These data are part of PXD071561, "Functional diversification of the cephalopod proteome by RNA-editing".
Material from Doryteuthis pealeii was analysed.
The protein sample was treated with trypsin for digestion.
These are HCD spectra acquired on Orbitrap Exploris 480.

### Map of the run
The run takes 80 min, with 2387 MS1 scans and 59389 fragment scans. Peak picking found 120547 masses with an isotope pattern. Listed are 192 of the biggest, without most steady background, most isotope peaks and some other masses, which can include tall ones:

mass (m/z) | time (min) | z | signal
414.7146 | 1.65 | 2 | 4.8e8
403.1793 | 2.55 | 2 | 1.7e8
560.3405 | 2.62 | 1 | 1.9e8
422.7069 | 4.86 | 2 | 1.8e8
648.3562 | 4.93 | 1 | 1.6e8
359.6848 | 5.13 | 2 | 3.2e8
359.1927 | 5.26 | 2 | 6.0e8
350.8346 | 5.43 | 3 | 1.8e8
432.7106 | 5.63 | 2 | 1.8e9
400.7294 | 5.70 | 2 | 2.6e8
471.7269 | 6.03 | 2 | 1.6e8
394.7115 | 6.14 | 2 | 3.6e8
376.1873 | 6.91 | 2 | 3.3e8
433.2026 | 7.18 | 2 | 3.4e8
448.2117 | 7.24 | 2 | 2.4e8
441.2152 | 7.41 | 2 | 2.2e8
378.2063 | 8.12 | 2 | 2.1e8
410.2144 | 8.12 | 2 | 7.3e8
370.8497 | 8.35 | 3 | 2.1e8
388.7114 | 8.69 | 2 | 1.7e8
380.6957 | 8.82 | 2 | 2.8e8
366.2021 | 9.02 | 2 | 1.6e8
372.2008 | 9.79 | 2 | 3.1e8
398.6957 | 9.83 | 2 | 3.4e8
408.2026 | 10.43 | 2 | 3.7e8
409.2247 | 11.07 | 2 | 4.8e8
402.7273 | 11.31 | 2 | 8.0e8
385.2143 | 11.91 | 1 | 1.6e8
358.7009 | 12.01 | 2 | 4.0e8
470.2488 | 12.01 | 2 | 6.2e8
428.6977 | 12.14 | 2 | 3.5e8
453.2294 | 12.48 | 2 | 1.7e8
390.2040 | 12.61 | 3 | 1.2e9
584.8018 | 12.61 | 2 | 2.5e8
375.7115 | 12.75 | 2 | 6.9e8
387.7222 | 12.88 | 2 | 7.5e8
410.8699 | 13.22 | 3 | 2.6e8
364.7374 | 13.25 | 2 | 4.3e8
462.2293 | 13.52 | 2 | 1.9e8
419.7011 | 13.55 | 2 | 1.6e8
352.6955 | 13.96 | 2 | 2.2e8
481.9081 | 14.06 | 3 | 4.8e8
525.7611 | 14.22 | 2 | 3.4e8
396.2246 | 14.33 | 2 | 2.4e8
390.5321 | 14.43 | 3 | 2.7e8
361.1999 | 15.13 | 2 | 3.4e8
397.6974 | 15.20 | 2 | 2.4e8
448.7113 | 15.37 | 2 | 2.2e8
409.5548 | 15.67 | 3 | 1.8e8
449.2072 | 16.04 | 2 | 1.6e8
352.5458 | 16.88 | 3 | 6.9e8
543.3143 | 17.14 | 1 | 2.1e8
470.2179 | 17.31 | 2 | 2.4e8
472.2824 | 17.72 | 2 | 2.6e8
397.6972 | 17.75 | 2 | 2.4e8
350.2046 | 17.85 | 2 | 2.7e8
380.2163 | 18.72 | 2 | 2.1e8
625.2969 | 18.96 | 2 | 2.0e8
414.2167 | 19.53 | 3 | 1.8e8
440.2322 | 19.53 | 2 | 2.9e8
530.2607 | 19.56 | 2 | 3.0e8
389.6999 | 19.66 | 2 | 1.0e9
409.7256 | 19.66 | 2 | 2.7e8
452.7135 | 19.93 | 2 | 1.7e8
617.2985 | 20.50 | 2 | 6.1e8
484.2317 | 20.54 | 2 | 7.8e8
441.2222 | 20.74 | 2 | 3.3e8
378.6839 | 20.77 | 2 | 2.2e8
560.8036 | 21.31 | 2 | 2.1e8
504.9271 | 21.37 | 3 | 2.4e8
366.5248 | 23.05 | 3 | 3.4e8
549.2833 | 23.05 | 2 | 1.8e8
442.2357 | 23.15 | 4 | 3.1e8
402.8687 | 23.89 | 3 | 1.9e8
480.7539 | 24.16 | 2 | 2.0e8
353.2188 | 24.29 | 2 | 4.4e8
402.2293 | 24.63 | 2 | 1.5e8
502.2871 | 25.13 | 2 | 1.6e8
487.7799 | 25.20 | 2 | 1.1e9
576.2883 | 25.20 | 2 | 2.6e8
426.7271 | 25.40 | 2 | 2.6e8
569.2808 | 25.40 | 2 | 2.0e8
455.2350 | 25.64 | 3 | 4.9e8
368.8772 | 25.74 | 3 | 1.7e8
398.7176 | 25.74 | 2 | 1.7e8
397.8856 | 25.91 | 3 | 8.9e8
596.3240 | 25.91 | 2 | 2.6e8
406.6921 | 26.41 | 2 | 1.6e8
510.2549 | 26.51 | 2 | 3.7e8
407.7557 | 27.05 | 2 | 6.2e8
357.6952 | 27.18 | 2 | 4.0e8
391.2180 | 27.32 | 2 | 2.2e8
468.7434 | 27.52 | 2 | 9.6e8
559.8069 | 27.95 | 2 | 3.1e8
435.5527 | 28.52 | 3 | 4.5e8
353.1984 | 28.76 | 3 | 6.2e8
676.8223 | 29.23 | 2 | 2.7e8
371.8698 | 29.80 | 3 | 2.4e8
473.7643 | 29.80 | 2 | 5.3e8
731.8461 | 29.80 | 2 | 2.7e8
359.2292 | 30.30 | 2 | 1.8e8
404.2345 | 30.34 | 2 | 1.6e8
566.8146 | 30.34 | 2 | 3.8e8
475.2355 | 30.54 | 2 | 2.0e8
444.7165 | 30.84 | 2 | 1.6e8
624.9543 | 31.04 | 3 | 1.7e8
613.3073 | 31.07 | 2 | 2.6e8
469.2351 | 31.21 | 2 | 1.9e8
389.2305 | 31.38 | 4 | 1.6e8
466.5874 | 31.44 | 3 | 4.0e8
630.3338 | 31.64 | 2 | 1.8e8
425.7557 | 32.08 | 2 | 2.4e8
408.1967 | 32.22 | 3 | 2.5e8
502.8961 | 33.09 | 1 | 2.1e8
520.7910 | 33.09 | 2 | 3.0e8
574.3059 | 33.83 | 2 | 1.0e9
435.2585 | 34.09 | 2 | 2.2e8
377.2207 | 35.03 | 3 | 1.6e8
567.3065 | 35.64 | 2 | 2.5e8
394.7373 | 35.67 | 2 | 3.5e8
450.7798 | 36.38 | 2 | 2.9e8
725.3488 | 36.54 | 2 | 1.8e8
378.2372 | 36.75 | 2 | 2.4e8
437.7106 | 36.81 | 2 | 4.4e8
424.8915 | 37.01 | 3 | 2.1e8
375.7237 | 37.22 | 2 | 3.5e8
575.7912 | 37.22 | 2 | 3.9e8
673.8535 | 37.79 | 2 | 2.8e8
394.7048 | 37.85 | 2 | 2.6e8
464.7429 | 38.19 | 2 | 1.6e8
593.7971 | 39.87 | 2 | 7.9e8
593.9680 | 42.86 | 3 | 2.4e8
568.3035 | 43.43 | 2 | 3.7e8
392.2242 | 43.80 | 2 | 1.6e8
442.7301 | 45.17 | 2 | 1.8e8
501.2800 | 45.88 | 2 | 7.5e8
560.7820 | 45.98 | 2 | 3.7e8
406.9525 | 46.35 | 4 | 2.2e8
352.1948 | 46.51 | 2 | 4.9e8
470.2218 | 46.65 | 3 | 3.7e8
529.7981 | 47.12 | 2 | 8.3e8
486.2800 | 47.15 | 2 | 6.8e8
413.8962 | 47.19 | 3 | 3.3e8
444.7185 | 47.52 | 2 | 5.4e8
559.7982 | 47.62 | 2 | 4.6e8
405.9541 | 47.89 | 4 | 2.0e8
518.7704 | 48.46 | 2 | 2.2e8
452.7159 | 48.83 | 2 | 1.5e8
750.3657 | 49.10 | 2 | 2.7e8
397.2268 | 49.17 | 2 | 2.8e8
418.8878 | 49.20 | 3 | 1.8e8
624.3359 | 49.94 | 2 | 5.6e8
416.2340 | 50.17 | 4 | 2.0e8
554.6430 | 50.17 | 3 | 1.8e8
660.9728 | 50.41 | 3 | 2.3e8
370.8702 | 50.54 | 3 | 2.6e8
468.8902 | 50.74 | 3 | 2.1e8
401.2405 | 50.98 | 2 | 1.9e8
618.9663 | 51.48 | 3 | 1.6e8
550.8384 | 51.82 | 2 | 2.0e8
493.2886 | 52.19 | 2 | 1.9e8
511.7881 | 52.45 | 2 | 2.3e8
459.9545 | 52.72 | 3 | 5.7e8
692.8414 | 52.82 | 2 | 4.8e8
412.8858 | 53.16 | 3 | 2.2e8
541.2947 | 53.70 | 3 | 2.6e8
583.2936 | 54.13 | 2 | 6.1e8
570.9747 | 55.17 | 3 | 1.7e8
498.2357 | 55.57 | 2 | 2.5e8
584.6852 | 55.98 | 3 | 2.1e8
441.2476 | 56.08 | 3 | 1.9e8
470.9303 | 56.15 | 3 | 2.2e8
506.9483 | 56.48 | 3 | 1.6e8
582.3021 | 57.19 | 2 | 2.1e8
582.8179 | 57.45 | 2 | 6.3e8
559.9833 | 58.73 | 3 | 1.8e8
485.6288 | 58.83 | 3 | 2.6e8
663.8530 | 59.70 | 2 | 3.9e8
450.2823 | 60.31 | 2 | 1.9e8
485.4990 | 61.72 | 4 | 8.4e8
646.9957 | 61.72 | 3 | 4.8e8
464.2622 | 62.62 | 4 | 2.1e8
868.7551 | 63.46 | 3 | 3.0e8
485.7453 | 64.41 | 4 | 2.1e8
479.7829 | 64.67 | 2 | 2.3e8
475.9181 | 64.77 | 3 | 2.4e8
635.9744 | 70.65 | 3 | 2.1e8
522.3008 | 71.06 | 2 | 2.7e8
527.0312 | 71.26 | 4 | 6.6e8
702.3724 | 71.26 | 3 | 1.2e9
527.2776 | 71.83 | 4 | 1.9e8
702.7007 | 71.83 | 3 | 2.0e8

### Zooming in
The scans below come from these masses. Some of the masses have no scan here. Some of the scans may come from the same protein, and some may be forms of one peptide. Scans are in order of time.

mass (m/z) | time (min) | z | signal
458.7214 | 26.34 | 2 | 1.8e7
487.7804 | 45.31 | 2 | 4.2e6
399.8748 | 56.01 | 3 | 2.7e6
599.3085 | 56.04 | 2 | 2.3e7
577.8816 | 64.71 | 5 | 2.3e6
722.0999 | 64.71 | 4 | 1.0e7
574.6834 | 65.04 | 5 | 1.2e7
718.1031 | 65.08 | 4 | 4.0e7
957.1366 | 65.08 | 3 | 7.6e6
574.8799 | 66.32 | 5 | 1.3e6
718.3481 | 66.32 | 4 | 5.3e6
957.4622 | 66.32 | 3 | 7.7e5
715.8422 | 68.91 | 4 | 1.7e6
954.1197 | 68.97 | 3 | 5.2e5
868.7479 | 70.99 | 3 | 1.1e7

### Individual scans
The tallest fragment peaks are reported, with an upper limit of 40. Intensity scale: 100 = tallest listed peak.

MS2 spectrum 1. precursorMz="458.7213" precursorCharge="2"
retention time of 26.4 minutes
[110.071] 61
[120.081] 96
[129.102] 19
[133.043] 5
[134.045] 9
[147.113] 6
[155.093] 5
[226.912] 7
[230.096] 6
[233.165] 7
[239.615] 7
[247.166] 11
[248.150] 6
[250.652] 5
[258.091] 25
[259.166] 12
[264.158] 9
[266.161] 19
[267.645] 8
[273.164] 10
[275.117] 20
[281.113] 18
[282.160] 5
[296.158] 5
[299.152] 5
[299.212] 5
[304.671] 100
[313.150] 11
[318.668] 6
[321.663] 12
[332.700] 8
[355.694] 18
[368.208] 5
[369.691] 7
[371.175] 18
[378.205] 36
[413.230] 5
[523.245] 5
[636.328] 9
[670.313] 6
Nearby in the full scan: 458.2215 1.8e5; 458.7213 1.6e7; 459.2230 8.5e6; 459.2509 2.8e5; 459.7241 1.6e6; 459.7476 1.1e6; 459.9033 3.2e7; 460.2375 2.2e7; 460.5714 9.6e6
Fragment annotation: 134.045 y1+ +D, 281.113 y2+ +F, 266.161 b2+ +HK, 523.245 b4+ +PC[Carbamidomethyl], 636.328 b5+ +L, 318.668 b5++, 248.150 b2-H2O+, 371.175 PC[Carbamidomethyl]L internal, 110.071 imm. H, 120.081 imm. F, 133.043 imm. C(cam)
Proposed peptide: HKPC[Carbamidomethyl]LFD [uncertain, 40%]; alternatively none of these [uncertain, 60%]
Protein: Na+/K+ ATPase beta subunit (A4LAB0, Doryteuthis pealeii), if the peptide is right

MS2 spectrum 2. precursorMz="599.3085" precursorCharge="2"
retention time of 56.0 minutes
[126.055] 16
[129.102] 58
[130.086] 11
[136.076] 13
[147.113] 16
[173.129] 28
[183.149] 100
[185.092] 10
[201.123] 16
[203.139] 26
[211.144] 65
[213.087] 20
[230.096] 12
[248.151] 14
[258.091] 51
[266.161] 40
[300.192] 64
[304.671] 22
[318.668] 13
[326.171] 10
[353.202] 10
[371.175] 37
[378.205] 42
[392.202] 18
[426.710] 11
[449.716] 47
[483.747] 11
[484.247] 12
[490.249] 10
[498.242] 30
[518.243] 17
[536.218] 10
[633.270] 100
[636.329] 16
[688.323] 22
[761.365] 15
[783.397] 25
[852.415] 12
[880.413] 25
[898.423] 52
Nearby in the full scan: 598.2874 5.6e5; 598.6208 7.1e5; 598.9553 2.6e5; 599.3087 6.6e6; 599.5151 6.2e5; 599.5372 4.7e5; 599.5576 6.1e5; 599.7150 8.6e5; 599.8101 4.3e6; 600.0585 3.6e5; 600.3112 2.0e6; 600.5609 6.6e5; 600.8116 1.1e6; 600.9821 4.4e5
Fragment annotation: 203.139 y2+ +LA, 300.192 y3+ +P, 266.161 b2+ +HK, 636.329 b5+ +PC[Carbamidomethyl]L, 318.668 b5++, 783.397 b6+ +F, 392.202 b6++, 898.423 b7+ +D, 449.716 b7++, 498.242 b8++ +P, 248.151 b2-H2O+, 880.413 b7-H2O+, 326.171 DPL internal, 371.175 PC[Carbamidomethyl]L internal, 518.243 PC[Carbamidomethyl]LF internal, 536.218 C[Carbamidomethyl]LFD internal, 633.270 PC[Carbamidomethyl]LFD internal
Proposed peptide: HKPC[Carbamidomethyl]LFDPLA [secure, 99%]
Protein: Na+/K+ ATPase beta subunit (A4LAB0, Doryteuthis pealeii)

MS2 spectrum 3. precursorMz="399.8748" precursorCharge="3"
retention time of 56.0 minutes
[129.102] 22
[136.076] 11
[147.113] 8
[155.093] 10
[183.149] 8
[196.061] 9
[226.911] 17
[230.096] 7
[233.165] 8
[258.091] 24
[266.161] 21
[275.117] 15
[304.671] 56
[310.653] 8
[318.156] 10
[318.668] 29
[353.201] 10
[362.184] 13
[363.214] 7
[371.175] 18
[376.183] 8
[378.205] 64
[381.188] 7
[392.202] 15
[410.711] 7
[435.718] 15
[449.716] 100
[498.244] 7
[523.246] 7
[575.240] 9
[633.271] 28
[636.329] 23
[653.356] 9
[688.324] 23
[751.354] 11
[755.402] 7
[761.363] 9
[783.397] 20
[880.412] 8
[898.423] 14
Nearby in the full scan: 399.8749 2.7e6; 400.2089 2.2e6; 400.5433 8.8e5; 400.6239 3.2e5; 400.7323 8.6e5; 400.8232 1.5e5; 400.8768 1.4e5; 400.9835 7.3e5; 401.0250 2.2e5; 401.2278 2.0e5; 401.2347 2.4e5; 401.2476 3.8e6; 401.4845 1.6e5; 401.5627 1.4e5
The same neutral mass as scan 2, at another charge and at about the same time. Recurring here: that scan's b2+, b5+, b5++, b6+, b6++, b7+, b7++ and b8++.
Fragment annotation: 266.161 b2+ +HK, 363.214 b3+ +P, 523.246 b4+ +C[Carbamidomethyl], 636.329 b5+ +L, 318.668 b5++, 783.397 b6+ +F, 392.202 b6++, 898.423 b7+ +D, 449.716 b7++, 498.244 b8++ +P, 880.412 b7-H2O+, 755.402 a6+, 371.175 PC[Carbamidomethyl]L internal, 633.271 PC[Carbamidomethyl]LFD internal
Proposed peptide: HKPC[Carbamidomethyl]LFDPLA [secure, 99%]
Protein: Na+/K+ ATPase beta subunit (A4LAB0, Doryteuthis pealeii)

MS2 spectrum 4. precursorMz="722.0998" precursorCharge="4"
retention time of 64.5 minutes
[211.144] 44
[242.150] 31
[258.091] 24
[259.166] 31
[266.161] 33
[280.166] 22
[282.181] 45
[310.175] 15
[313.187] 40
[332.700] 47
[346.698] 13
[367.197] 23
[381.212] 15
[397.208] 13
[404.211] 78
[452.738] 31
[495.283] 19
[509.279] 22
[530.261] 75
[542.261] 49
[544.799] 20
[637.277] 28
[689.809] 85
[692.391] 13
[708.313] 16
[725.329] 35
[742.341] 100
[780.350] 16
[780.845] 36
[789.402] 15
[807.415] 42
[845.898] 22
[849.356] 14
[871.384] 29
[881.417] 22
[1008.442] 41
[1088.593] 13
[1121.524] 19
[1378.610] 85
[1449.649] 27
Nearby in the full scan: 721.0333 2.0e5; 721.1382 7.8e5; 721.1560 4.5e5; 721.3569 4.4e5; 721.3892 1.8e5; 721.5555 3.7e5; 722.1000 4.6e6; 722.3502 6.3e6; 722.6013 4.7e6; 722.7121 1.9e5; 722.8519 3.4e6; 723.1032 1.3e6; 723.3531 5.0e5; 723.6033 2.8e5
Fragment annotation: 310.175 y2+ +YK, 367.197 y3+ +G, 530.261 y4+ +Y, 742.341 y6+ +PD, 871.384 y7+ +E, 1008.442 y8+ +H, 1121.524 y9+ +L, 1378.610 y11+ +PC[Carbamidomethyl], 689.809 y11++, 1449.649 y12+ +A, 725.329 y12++, 845.898 y14++ +LQ, 881.417 y15++ +A, 266.161 b2+ +HK, 780.350 y13-H2O++, 780.845 y13-NH3++, 211.144 PL internal, 242.150 KP[Oxidation] internal, 258.091 PC[Carbamidomethyl] internal, 282.181 PLA internal, 313.187 ALQ internal, 397.208 DPLA internal, 637.277 PC[Carbamidomethyl]LHE internal
Proposed peptide: HKP[Oxidation]C[Carbamidomethyl]LFDPLALQAPC[Carbamidomethyl]LHEPDYGYK [uncertain, 40%]; alternatively HKPC[Carbamidomethyl]LFDP[Oxidation]LALQAPC[Carbamidomethyl]LHEPDYGYK [outside chance, 30%]; alternatively none of these [outside chance, 30%]
Protein: Na+/K+ ATPase beta subunit (A4LAB0, Doryteuthis pealeii), if the peptide is right

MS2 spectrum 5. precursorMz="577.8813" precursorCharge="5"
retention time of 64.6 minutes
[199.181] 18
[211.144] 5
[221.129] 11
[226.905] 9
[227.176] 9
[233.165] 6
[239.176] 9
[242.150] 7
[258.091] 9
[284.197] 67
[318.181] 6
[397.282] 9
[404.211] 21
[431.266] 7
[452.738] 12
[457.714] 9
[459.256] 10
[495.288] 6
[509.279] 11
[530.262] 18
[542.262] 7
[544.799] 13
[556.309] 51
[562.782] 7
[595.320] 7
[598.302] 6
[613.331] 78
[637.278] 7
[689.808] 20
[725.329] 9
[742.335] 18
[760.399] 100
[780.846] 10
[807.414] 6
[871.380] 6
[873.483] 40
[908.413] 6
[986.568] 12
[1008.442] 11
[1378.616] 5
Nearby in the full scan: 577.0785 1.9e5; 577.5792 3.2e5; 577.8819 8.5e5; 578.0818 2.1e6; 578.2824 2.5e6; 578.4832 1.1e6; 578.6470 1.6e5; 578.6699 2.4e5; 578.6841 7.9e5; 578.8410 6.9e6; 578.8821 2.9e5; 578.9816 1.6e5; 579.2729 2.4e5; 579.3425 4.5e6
Fragment annotation: 530.262 y4+, 742.335 y6+ +PD, 871.380 y7+ +E, 1008.442 y8+ +H, 1378.616 y11+ +PC[Carbamidomethyl]L, 689.808 y11++, 725.329 y12++ +A, 457.714 b7++, 562.782 b9++ +PL, 598.302 b10++ +A, 780.846 y13-NH3++
Proposed peptide: HKP[Oxidation]C[Carbamidomethyl]LFDPLALQAPC[Carbamidomethyl]LHEPDYGYK [outside chance, 20%]; alternatively H[Oxidation]KPC[Carbamidomethyl]LFDPLALQAPC[Carbamidomethyl]LHEPDYGYK [outside chance, 20%]; alternatively none of these [uncertain, 60%]
Protein: Na+/K+ ATPase beta subunit (A4LAB0, Doryteuthis pealeii), if the peptide is right

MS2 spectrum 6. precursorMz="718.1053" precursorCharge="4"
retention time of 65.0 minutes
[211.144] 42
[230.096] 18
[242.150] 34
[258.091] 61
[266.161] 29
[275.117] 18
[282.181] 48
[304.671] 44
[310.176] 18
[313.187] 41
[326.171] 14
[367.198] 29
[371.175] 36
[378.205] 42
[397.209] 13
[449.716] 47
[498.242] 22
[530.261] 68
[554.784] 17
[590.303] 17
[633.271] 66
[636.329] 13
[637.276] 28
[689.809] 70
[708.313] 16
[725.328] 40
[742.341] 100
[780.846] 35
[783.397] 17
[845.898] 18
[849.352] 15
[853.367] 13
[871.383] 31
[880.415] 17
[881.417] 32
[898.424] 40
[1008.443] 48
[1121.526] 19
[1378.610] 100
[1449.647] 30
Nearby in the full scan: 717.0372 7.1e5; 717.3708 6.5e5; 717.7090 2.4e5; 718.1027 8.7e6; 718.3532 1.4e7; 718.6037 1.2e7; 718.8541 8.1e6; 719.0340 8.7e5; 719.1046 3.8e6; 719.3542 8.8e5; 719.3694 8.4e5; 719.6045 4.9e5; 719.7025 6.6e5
Compared with scan 3, this peptide measures about 1671.79 Da heavier. The peaks in common include that scan's b2+, b5+, b6+, b7+, b7++ and b8++.
Fragment annotation: 310.176 y2+ +YK, 367.198 y3+ +G, 530.261 y4+ +Y, 742.341 y6+ +PD, 871.383 y7+ +E, 1008.443 y8+ +H, 1121.526 y9+ +L, 1378.610 y11+ +PC[Carbamidomethyl], 689.809 y11++, 1449.647 y12+ +A, 725.328 y12++, 845.898 y14++ +LQ, 881.417 y15++ +A, 266.161 b2+ +HK, 636.329 b5+ +PC[Carbamidomethyl]L, 783.397 b6+ +F, 898.424 b7+ +D, 449.716 b7++, 498.242 b8++ +P, 554.784 b9++ +L, 590.303 b10++ +A, 853.367 y7-H2O+, 780.846 y13-NH3++, 880.415 b7-H2O+, 211.144 PL internal, 230.096 PC[Carbamidomethyl]-CO internal, 242.150 LQ internal, 258.091 PC[Carbamidomethyl] internal, 282.181 PLA internal, 313.187 ALQ internal, 326.171 DPL internal, 371.175 PC[Carbamidomethyl]L internal, 397.209 DPLA internal, 633.271 PC[Carbamidomethyl]LFD internal, 637.276 PC[Carbamidomethyl]LHE internal
Proposed peptide: HKPC[Carbamidomethyl]LFDPLALQAPC[Carbamidomethyl]LHEPDYGYK [probable, 90%]
Protein: Na+/K+ ATPase beta subunit (A4LAB0, Doryteuthis pealeii)

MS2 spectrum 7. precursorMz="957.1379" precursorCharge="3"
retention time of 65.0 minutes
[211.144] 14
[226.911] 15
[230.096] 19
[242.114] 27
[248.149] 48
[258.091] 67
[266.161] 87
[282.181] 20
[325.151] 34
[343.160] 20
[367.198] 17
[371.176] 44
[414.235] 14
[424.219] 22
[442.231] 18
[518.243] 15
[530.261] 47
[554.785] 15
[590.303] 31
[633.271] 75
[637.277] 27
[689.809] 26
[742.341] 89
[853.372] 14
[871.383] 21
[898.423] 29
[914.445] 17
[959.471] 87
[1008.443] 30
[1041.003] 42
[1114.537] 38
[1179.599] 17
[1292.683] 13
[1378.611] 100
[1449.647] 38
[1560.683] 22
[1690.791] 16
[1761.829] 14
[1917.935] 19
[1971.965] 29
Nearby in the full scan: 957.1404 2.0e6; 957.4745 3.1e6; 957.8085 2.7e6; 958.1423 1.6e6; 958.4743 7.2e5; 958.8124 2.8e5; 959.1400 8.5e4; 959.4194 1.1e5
The same neutral mass as scan 6, at another charge and at about the same time. Recurring here: that scan's y3+, y4+, y6+, y7+, y8+, y11+, y11++ and y12+.
Fragment annotation: 367.198 y3+ +GYK, 530.261 y4+ +Y, 742.341 y6+ +PD, 871.383 y7+ +E, 1008.443 y8+ +H, 1378.611 y11+ +PC[Carbamidomethyl]L, 689.809 y11++, 1449.647 y12+ +A, 1690.791 y14+ +LQ, 1761.829 y15+ +A, 1971.965 y17+ +PL, 266.161 b2+ +HK, 898.423 b7+, 554.785 b9++ +PL, 1179.599 b10+ +A, 590.303 b10++, 1292.683 b11+ +L, 853.372 y7-H2O+, 1560.683 y13-NH3+, 248.149 b2-H2O+, 211.144 PL internal, 230.096 PC[Carbamidomethyl]-CO internal, 258.091 PC[Carbamidomethyl] internal, 282.181 PLA internal, 371.176 PC[Carbamidomethyl]L internal, 518.243 PC[Carbamidomethyl]LF internal, 633.271 PC[Carbamidomethyl]LFD internal, 637.277 PC[Carbamidomethyl]LHE internal
Proposed peptide: HKPC[Carbamidomethyl]LFDPLALQAPC[Carbamidomethyl]LHEPDYGYK [probable, 90%]
Protein: Na+/K+ ATPase beta subunit (A4LAB0, Doryteuthis pealeii)

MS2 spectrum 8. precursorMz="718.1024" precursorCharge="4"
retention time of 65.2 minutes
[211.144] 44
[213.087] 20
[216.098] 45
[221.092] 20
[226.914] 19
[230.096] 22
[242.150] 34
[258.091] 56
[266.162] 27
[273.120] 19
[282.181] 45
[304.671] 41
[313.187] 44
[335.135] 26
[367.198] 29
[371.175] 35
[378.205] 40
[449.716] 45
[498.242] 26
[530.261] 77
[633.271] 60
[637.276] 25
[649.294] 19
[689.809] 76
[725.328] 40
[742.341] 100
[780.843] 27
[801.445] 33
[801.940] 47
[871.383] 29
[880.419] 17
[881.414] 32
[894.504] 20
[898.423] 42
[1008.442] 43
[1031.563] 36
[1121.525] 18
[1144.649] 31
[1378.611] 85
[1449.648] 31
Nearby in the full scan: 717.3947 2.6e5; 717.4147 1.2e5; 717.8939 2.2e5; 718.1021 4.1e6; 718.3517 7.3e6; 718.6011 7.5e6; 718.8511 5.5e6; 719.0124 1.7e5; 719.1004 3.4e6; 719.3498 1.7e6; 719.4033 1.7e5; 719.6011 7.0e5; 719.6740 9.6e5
The same neutral mass as scan 7, at another charge and at about the same time. Shared peaks include scan 7's y3+, y4+, y6+, y7+, y8+, y11+, y11++ and y12+.
Fragment annotation: 367.198 y3+ +GYK, 530.261 y4+ +Y, 742.341 y6+ +PD, 871.383 y7+ +E, 1008.442 y8+ +H, 1121.525 y9+ +L, 1378.611 y11+ +PC[Carbamidomethyl], 689.809 y11++, 1449.648 y12+ +A, 725.328 y12++, 881.414 y15++ +ALQ, 266.162 b2+ +HK, 898.423 b7+, 449.716 b7++, 498.242 b8++ +P, 780.843 y13-NH3++, 880.419 b7-H2O+, 211.144 PL internal, 213.087 DP internal, 221.092 YG internal, 230.096 PC[Carbamidomethyl]-CO internal, 242.150 LQ internal, 258.091 PC[Carbamidomethyl] internal, 282.181 PLA internal, 313.187 ALQ internal, 371.175 PC[Carbamidomethyl]L internal, 633.271 PC[Carbamidomethyl]LFD internal, 637.276 PC[Carbamidomethyl]LHE internal
Proposed peptide: HKPC[Carbamidomethyl]LFDPLALQAPC[Carbamidomethyl]LHEPDYGYK [secure, 99%]
Protein: Na+/K+ ATPase beta subunit (A4LAB0, Doryteuthis pealeii)

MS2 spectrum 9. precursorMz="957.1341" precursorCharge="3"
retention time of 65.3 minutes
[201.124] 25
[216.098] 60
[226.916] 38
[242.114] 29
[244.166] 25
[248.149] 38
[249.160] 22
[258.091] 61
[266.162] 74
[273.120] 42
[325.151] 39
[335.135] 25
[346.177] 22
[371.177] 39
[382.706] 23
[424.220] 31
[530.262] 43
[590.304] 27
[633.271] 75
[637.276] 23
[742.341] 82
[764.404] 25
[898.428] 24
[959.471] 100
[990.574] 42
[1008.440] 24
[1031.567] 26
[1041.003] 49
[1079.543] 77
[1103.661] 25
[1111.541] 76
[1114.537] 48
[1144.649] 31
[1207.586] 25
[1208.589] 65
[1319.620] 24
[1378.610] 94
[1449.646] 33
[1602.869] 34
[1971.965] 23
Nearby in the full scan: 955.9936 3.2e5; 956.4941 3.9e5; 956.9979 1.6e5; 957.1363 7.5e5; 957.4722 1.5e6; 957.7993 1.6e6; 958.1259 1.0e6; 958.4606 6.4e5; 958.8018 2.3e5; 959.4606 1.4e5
Same neutral mass as scan 8, in a different charge state and at about the same time. The peaks in common include scan 8's b2+, b7+, y4+, y6+, y8+, y11+ and y12+.
Fragment annotation: 530.262 y4+, 742.341 y6+ +PD, 1008.440 y8+ +HE, 1378.610 y11+ +PC[Carbamidomethyl]L, 1449.646 y12+ +A, 1971.965 y17+, 266.162 b2+ +HK, 898.428 b7+, 590.304 b10++ +PLA, 248.149 b2-H2O+, 371.177 PC[Carbamidomethyl]L internal, 633.271 PC[Carbamidomethyl]LFD internal, 637.276 PC[Carbamidomethyl]LHE internal
Proposed peptide: HKPC[Carbamidomethyl]LFDPLALQAPC[Carbamidomethyl]LHEPDYGYK [probable, 90%]
Protein: Na+/K+ ATPase beta subunit (A4LAB0, Doryteuthis pealeii)

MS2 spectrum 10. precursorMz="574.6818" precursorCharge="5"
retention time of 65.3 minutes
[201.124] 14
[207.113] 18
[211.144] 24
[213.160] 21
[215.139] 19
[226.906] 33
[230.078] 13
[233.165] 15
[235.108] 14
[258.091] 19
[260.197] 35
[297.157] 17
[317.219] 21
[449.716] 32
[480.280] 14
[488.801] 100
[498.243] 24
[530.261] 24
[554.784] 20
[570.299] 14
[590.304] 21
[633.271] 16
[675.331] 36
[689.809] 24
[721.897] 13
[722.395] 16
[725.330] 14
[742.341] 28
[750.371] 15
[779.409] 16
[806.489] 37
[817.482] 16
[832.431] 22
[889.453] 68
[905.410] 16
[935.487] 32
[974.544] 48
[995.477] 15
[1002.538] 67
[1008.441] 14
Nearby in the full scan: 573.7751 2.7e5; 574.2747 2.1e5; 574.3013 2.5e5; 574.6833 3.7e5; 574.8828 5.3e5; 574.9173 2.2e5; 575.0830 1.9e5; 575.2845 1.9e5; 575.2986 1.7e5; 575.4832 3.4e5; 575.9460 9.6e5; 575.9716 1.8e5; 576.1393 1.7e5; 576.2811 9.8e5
Same neutral mass as scan 9, at another charge and at about the same time. Recurring here: scan 9's b10++, y4+, y6+ and y8+.
Fragment annotation: 530.261 y4+, 742.341 y6+ +PD, 1008.441 y8+ +HE, 689.809 y11++ +PC[Carbamidomethyl]L, 725.330 y12++ +A, 449.716 b7++, 995.477 b8+ +P, 498.243 b8++, 554.784 b9++ +L, 590.304 b10++ +A, 297.157 QAP internal, 633.271 PC[Carbamidomethyl]LFD internal
Proposed peptide: HKPC[Carbamidomethyl]LFDPLALQAPC[Carbamidomethyl]LHEPDYGYK [probable, 90%]
Protein: Na+/K+ ATPase beta subunit (A4LAB0, Doryteuthis pealeii)

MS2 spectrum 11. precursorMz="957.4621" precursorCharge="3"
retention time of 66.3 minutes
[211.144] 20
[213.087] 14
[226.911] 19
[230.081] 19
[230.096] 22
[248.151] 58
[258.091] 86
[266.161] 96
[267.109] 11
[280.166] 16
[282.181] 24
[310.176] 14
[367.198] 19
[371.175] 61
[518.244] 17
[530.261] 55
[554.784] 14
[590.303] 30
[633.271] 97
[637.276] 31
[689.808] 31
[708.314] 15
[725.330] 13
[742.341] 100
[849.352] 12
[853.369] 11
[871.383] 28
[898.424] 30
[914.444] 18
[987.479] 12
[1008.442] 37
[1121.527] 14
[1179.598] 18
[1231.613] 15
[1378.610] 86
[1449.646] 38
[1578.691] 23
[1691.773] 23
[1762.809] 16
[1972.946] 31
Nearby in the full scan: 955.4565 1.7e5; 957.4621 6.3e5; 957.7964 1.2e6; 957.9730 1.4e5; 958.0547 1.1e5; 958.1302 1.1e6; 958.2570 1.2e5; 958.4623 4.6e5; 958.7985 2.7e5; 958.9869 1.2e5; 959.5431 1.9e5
Against scan 6, the neutral mass is about 0.97 Da heavier. Shared peaks include that scan's y6+, y7+, y8+, y9+, y11+, y11++, y12+ and y12++.
Fragment annotation: 310.176 y2+ +YK, 367.198 y3+ +G, 530.261 y4+ +Y, 742.341 y6+ +PD, 871.383 y7+ +E, 1008.442 y8+ +H, 1121.527 y9+ +L, 1378.610 y11+ +PC[Carbamidomethyl], 689.808 y11++, 1449.646 y12+ +A, 725.330 y12++, 1578.691 y13+ +Q[Deamidated], 1691.773 y14+ +L, 1762.809 y15+ +A, 1972.946 y17+ +PL, 266.161 b2+ +HK, 898.424 b7+, 554.784 b9++ +PL, 1179.598 b10+ +A, 590.303 b10++, 853.369 y7-H2O+, 248.151 b2-H2O+, 211.144 PL internal, 213.087 DP internal, 230.096 PC[Carbamidomethyl]-CO internal, 258.091 PC[Carbamidomethyl] internal, 267.109 HE internal, 282.181 PLA internal, 371.175 PC[Carbamidomethyl]L internal, 518.244 PC[Carbamidomethyl]LF internal, 633.271 PC[Carbamidomethyl]LFD internal, 637.276 PC[Carbamidomethyl]LHE internal
Proposed peptide: HKPC[Carbamidomethyl]LFDPLALQ[Deamidated]APC[Carbamidomethyl]LHEPDYGYK [secure, 99%]
Protein: Na+/K+ ATPase beta subunit (A4LAB0, Doryteuthis pealeii)

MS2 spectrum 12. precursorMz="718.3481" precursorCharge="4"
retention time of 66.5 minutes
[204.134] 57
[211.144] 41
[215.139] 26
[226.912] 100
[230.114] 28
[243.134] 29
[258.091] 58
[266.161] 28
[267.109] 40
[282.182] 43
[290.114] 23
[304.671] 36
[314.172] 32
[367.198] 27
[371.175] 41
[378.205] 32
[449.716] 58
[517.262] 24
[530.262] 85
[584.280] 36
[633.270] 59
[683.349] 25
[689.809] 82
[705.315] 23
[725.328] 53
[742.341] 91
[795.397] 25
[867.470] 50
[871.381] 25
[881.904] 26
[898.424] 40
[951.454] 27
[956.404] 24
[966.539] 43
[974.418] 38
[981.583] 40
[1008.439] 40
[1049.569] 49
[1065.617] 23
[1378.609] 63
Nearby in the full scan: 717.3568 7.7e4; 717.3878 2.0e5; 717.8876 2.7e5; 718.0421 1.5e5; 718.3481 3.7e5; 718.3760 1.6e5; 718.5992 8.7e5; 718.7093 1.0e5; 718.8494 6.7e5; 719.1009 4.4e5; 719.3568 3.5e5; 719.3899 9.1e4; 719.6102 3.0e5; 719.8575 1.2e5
The same neutral mass as scan 11, in a different charge state and at about the same time. Recurring here: that scan's y3+, y4+, y6+, y7+, y8+, y11+, y11++ and y12++.
Fragment annotation: 367.198 y3+ +GYK, 530.262 y4+ +Y, 742.341 y6+ +PD, 871.381 y7+ +E, 1008.439 y8+ +H, 1378.609 y11+ +PC[Carbamidomethyl]L, 689.809 y11++, 725.328 y12++ +A, 881.904 y15++ +ALQ[Deamidated], 266.161 b2+ +HK, 898.424 b7+, 449.716 b7++, 282.182 PLA internal, 314.172 ALQ[Deamidated] internal, 371.175 PC[Carbamidomethyl]L internal, 633.270 PC[Carbamidomethyl]LFD internal
Proposed peptide: HKPC[Carbamidomethyl]LFDPLALQ[Deamidated]APC[Carbamidomethyl]LHEPDYGYK [probable, 85%]; alternatively none of these [outside chance, 15%]
Protein: Na+/K+ ATPase beta subunit (A4LAB0, Doryteuthis pealeii)

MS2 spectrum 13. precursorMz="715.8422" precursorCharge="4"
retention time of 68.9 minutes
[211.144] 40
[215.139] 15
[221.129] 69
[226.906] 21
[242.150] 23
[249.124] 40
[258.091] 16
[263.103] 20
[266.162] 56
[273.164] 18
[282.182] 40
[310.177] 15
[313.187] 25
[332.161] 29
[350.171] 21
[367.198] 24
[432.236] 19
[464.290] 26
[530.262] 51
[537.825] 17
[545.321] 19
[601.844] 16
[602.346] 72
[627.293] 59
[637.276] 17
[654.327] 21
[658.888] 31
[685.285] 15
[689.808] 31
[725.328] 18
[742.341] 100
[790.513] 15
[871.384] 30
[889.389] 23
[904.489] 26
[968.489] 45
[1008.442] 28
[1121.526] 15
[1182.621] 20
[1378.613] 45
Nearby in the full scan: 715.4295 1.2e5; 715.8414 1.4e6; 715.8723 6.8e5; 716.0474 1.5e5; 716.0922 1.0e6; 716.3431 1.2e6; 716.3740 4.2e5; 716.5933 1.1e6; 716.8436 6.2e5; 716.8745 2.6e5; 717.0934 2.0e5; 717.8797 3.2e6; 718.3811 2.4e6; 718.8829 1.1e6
Relative to scan 10, this peptide measures about 9.03 Da lighter. The peaks in common include scan 10's y4+, y6+, y8+, y11++ and y12++.
Fragment annotation: 310.177 y2+ +YK, 367.198 y3+ +G, 530.262 y4+ +Y, 742.341 y6+ +PD, 871.384 y7+ +E, 1008.442 y8+ +H, 1121.526 y9+ +L, 1378.613 y11+ +PC[Carbamidomethyl], 689.808 y11++, 725.328 y12++ +A, 266.162 b2+ +HK, 627.293 b5+ +PC[Trioxidation]L, 889.389 b7+ +FD, 350.171 y3-NH3+, 211.144 PL internal, 242.150 LQ internal, 258.091 PC[Carbamidomethyl] internal, 263.103 FD internal, 282.182 PLA internal, 313.187 ALQ internal, 637.276 PC[Carbamidomethyl]LHE internal
Proposed peptide: HKPC[Trioxidation]LFDPLALQAPC[Carbamidomethyl]LHEPDYGYK [probable, 85%]; alternatively none of these [outside chance, 15%]
Protein: Na+/K+ ATPase beta subunit (A4LAB0, Doryteuthis pealeii)

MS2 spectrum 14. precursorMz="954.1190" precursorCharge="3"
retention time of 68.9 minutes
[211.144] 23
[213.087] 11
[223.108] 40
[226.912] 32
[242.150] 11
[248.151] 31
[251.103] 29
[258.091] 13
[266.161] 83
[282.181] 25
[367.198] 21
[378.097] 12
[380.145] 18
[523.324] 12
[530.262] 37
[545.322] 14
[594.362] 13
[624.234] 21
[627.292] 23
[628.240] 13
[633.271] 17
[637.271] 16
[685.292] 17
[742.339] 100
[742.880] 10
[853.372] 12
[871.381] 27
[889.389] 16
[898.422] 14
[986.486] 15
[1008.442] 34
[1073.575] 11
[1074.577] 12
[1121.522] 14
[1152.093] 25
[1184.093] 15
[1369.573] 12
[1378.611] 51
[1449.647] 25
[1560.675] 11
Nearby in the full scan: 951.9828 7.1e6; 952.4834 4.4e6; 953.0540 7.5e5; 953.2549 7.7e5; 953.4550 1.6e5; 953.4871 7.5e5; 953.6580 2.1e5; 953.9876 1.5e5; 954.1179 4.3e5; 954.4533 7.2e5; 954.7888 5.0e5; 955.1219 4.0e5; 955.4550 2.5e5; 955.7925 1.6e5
Fragment annotation: 367.198 y3+ +GYK, 530.262 y4+ +Y, 742.339 y6+ +PD, 871.381 y7+ +E, 1008.442 y8+ +H, 1121.522 y9+ +L, 1378.611 y11+ +PC[Carbamidomethyl], 1449.647 y12+ +A, 986.486 y17++, 266.161 b2+ +HK, 627.292 b5+ +PC[Trioxidation]L, 889.389 b7+ +FD, 853.372 y7-H2O+, 1560.675 y13-NH3+, 248.151 b2-H2O+, 211.144 PL internal, 213.087 DP internal, 242.150 LQ internal, 258.091 PC[Carbamidomethyl] internal, 282.181 PLA internal, 523.324 PLALQ internal, 594.362 PLALQA internal, 624.234 PC[Trioxidation]LFD internal
Proposed peptide: HKPC[Trioxidation]LFDPLALQAPC[Carbamidomethyl]LHEPDYGYK [uncertain, 40%]; alternatively none of these [uncertain, 60%]
Protein: Na+/K+ ATPase beta subunit (A4LAB0, Doryteuthis pealeii), if the peptide is right

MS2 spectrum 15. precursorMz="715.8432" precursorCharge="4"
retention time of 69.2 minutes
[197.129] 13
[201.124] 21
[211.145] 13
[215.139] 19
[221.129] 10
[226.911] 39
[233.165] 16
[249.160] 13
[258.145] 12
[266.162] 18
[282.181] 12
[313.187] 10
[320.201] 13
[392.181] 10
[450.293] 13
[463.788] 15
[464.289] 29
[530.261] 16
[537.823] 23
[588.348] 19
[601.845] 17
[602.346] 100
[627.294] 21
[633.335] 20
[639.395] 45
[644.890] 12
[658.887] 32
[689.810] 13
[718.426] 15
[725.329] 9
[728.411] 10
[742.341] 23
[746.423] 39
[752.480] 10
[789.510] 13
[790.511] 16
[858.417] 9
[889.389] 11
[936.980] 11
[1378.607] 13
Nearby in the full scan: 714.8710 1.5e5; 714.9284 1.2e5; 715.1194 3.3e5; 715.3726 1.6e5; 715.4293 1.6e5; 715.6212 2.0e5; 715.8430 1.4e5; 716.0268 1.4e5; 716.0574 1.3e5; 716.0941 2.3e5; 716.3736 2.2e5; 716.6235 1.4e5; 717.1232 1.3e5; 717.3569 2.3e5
Fragment annotation: 530.261 y4+, 742.341 y6+ +PD, 1378.607 y11+, 689.810 y11++, 725.329 y12++ +A, 266.162 b2+ +HK, 627.294 b5+ +PC[Trioxidation]L, 889.389 b7+ +FD
Proposed peptide: HKPC[Trioxidation]LFDPLALQAPC[Carbamidomethyl]LHEPDYGYK [uncertain, 40%]; alternatively none of these [uncertain, 60%]
Protein: Na+/K+ ATPase beta subunit (A4LAB0, Doryteuthis pealeii), if the peptide is right

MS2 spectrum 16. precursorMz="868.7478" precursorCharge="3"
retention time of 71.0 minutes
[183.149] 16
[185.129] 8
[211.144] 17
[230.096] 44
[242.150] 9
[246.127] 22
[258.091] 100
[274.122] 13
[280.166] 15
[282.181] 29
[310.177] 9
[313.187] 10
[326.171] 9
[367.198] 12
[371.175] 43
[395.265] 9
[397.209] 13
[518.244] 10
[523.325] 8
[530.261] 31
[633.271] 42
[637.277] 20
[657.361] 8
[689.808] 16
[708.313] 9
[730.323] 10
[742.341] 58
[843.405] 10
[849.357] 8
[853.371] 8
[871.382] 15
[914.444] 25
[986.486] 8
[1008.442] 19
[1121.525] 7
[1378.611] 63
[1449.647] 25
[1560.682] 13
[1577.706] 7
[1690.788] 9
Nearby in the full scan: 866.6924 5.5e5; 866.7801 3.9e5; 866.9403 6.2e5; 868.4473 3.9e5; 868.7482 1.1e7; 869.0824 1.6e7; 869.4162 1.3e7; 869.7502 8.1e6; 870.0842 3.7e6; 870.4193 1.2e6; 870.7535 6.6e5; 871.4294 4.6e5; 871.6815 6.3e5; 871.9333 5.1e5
Relative to scan 10, this peptide measures about 265.15 Da lighter. Recurring here: scan 10's y4+, y6+, y8+ and y11++. Moved by the same mass: that scan's b8+ to 730.323 (b6+ here).
Fragment annotation: 310.177 y2+ +YK, 367.198 y3+ +G, 530.261 y4+ +Y, 742.341 y6+ +PD, 871.382 y7+ +E, 1008.442 y8+ +H, 1121.525 y9+ +L, 1378.611 y11+ +PC[Carbamidomethyl], 689.808 y11++, 1449.647 y12+ +A, 1577.706 y13+ +Q, 1690.788 y14+ +L, 986.486 y17++ +PLA, 258.091 b2+ +PC[Carbamidomethyl], 371.175 b3+ +L, 518.244 b4+ +F, 633.271 b5+ +D, 730.323 b6+ +P, 843.405 b7+ +L, 914.444 b8+ +A, 853.371 y7-H2O+, 1560.682 y13-NH3+, 230.096 a2+, 183.149 PL-CO internal, 185.129 LA internal, 211.144 PL internal, 242.150 LQ internal, 246.127 C[Carbamidomethyl]L-CO internal, 274.122 C[Carbamidomethyl]L internal, 282.181 PLA internal, 313.187 ALQ internal, 326.171 DPL internal, 395.265 PLAL internal, 397.209 DPLA internal, 523.325 PLALQ internal, 637.277 PC[Carbamidomethyl]LHE internal
Proposed peptide: PC[Carbamidomethyl]LFDPLALQAPC[Carbamidomethyl]LHEPDYGYK [secure, 99%]
Protein: Na+/K+ ATPase beta subunit (A4LAB0, Doryteuthis pealeii)

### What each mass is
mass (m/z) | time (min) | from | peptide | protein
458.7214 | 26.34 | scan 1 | HKPC[Carbamidomethyl]LFD (only a guess) | Na+/K+ ATPase beta subunit (A4LAB0), if the peptide is right
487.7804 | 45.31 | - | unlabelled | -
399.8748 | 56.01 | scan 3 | HKPC[Carbamidomethyl]LFDPLA | Na+/K+ ATPase beta subunit (A4LAB0)
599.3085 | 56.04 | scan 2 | HKPC[Carbamidomethyl]LFDPLA | Na+/K+ ATPase beta subunit (A4LAB0)
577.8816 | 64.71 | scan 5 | HKP[Oxidation]C[Carbamidomethyl]LFDPLALQAPC[Carbamidomethyl]LHEPDYGYK (only a guess) | Na+/K+ ATPase beta subunit (A4LAB0), if the peptide is right
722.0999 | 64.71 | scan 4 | HKP[Oxidation]C[Carbamidomethyl]LFDPLALQAPC[Carbamidomethyl]LHEPDYGYK (only a guess) | Na+/K+ ATPase beta subunit (A4LAB0), if the peptide is right
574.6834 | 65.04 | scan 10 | HKPC[Carbamidomethyl]LFDPLALQAPC[Carbamidomethyl]LHEPDYGYK | Na+/K+ ATPase beta subunit (A4LAB0)
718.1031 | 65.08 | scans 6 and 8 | HKPC[Carbamidomethyl]LFDPLALQAPC[Carbamidomethyl]LHEPDYGYK | Na+/K+ ATPase beta subunit (A4LAB0)
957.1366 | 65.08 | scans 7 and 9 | HKPC[Carbamidomethyl]LFDPLALQAPC[Carbamidomethyl]LHEPDYGYK | Na+/K+ ATPase beta subunit (A4LAB0)
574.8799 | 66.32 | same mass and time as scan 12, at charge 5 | HKPC[Carbamidomethyl]LFDPLALQ[Deamidated]APC[Carbamidomethyl]LHEPDYGYK | Na+/K+ ATPase beta subunit (A4LAB0)
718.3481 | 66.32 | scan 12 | HKPC[Carbamidomethyl]LFDPLALQ[Deamidated]APC[Carbamidomethyl]LHEPDYGYK | Na+/K+ ATPase beta subunit (A4LAB0)
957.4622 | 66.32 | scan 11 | HKPC[Carbamidomethyl]LFDPLALQ[Deamidated]APC[Carbamidomethyl]LHEPDYGYK | Na+/K+ ATPase beta subunit (A4LAB0)
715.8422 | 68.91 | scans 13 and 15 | HKPC[Trioxidation]LFDPLALQAPC[Carbamidomethyl]LHEPDYGYK | Na+/K+ ATPase beta subunit (A4LAB0)
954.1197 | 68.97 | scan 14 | HKPC[Trioxidation]LFDPLALQAPC[Carbamidomethyl]LHEPDYGYK (only a guess) | Na+/K+ ATPase beta subunit (A4LAB0), if the peptide is right
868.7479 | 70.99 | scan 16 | PC[Carbamidomethyl]LFDPLALQAPC[Carbamidomethyl]LHEPDYGYK | Na+/K+ ATPase beta subunit (A4LAB0)

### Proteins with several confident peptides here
- Scans 2, 3, 6, 7, 8, 9, 10, 11, 12, 13 and 16: 3 peptides of Na+/K+ ATPase beta subunit (A4LAB0, Doryteuthis pealeii). These scans cover residues 153-176 of its 301 residues. Scans 1, 4, 5, 14 and 15 may belong here too.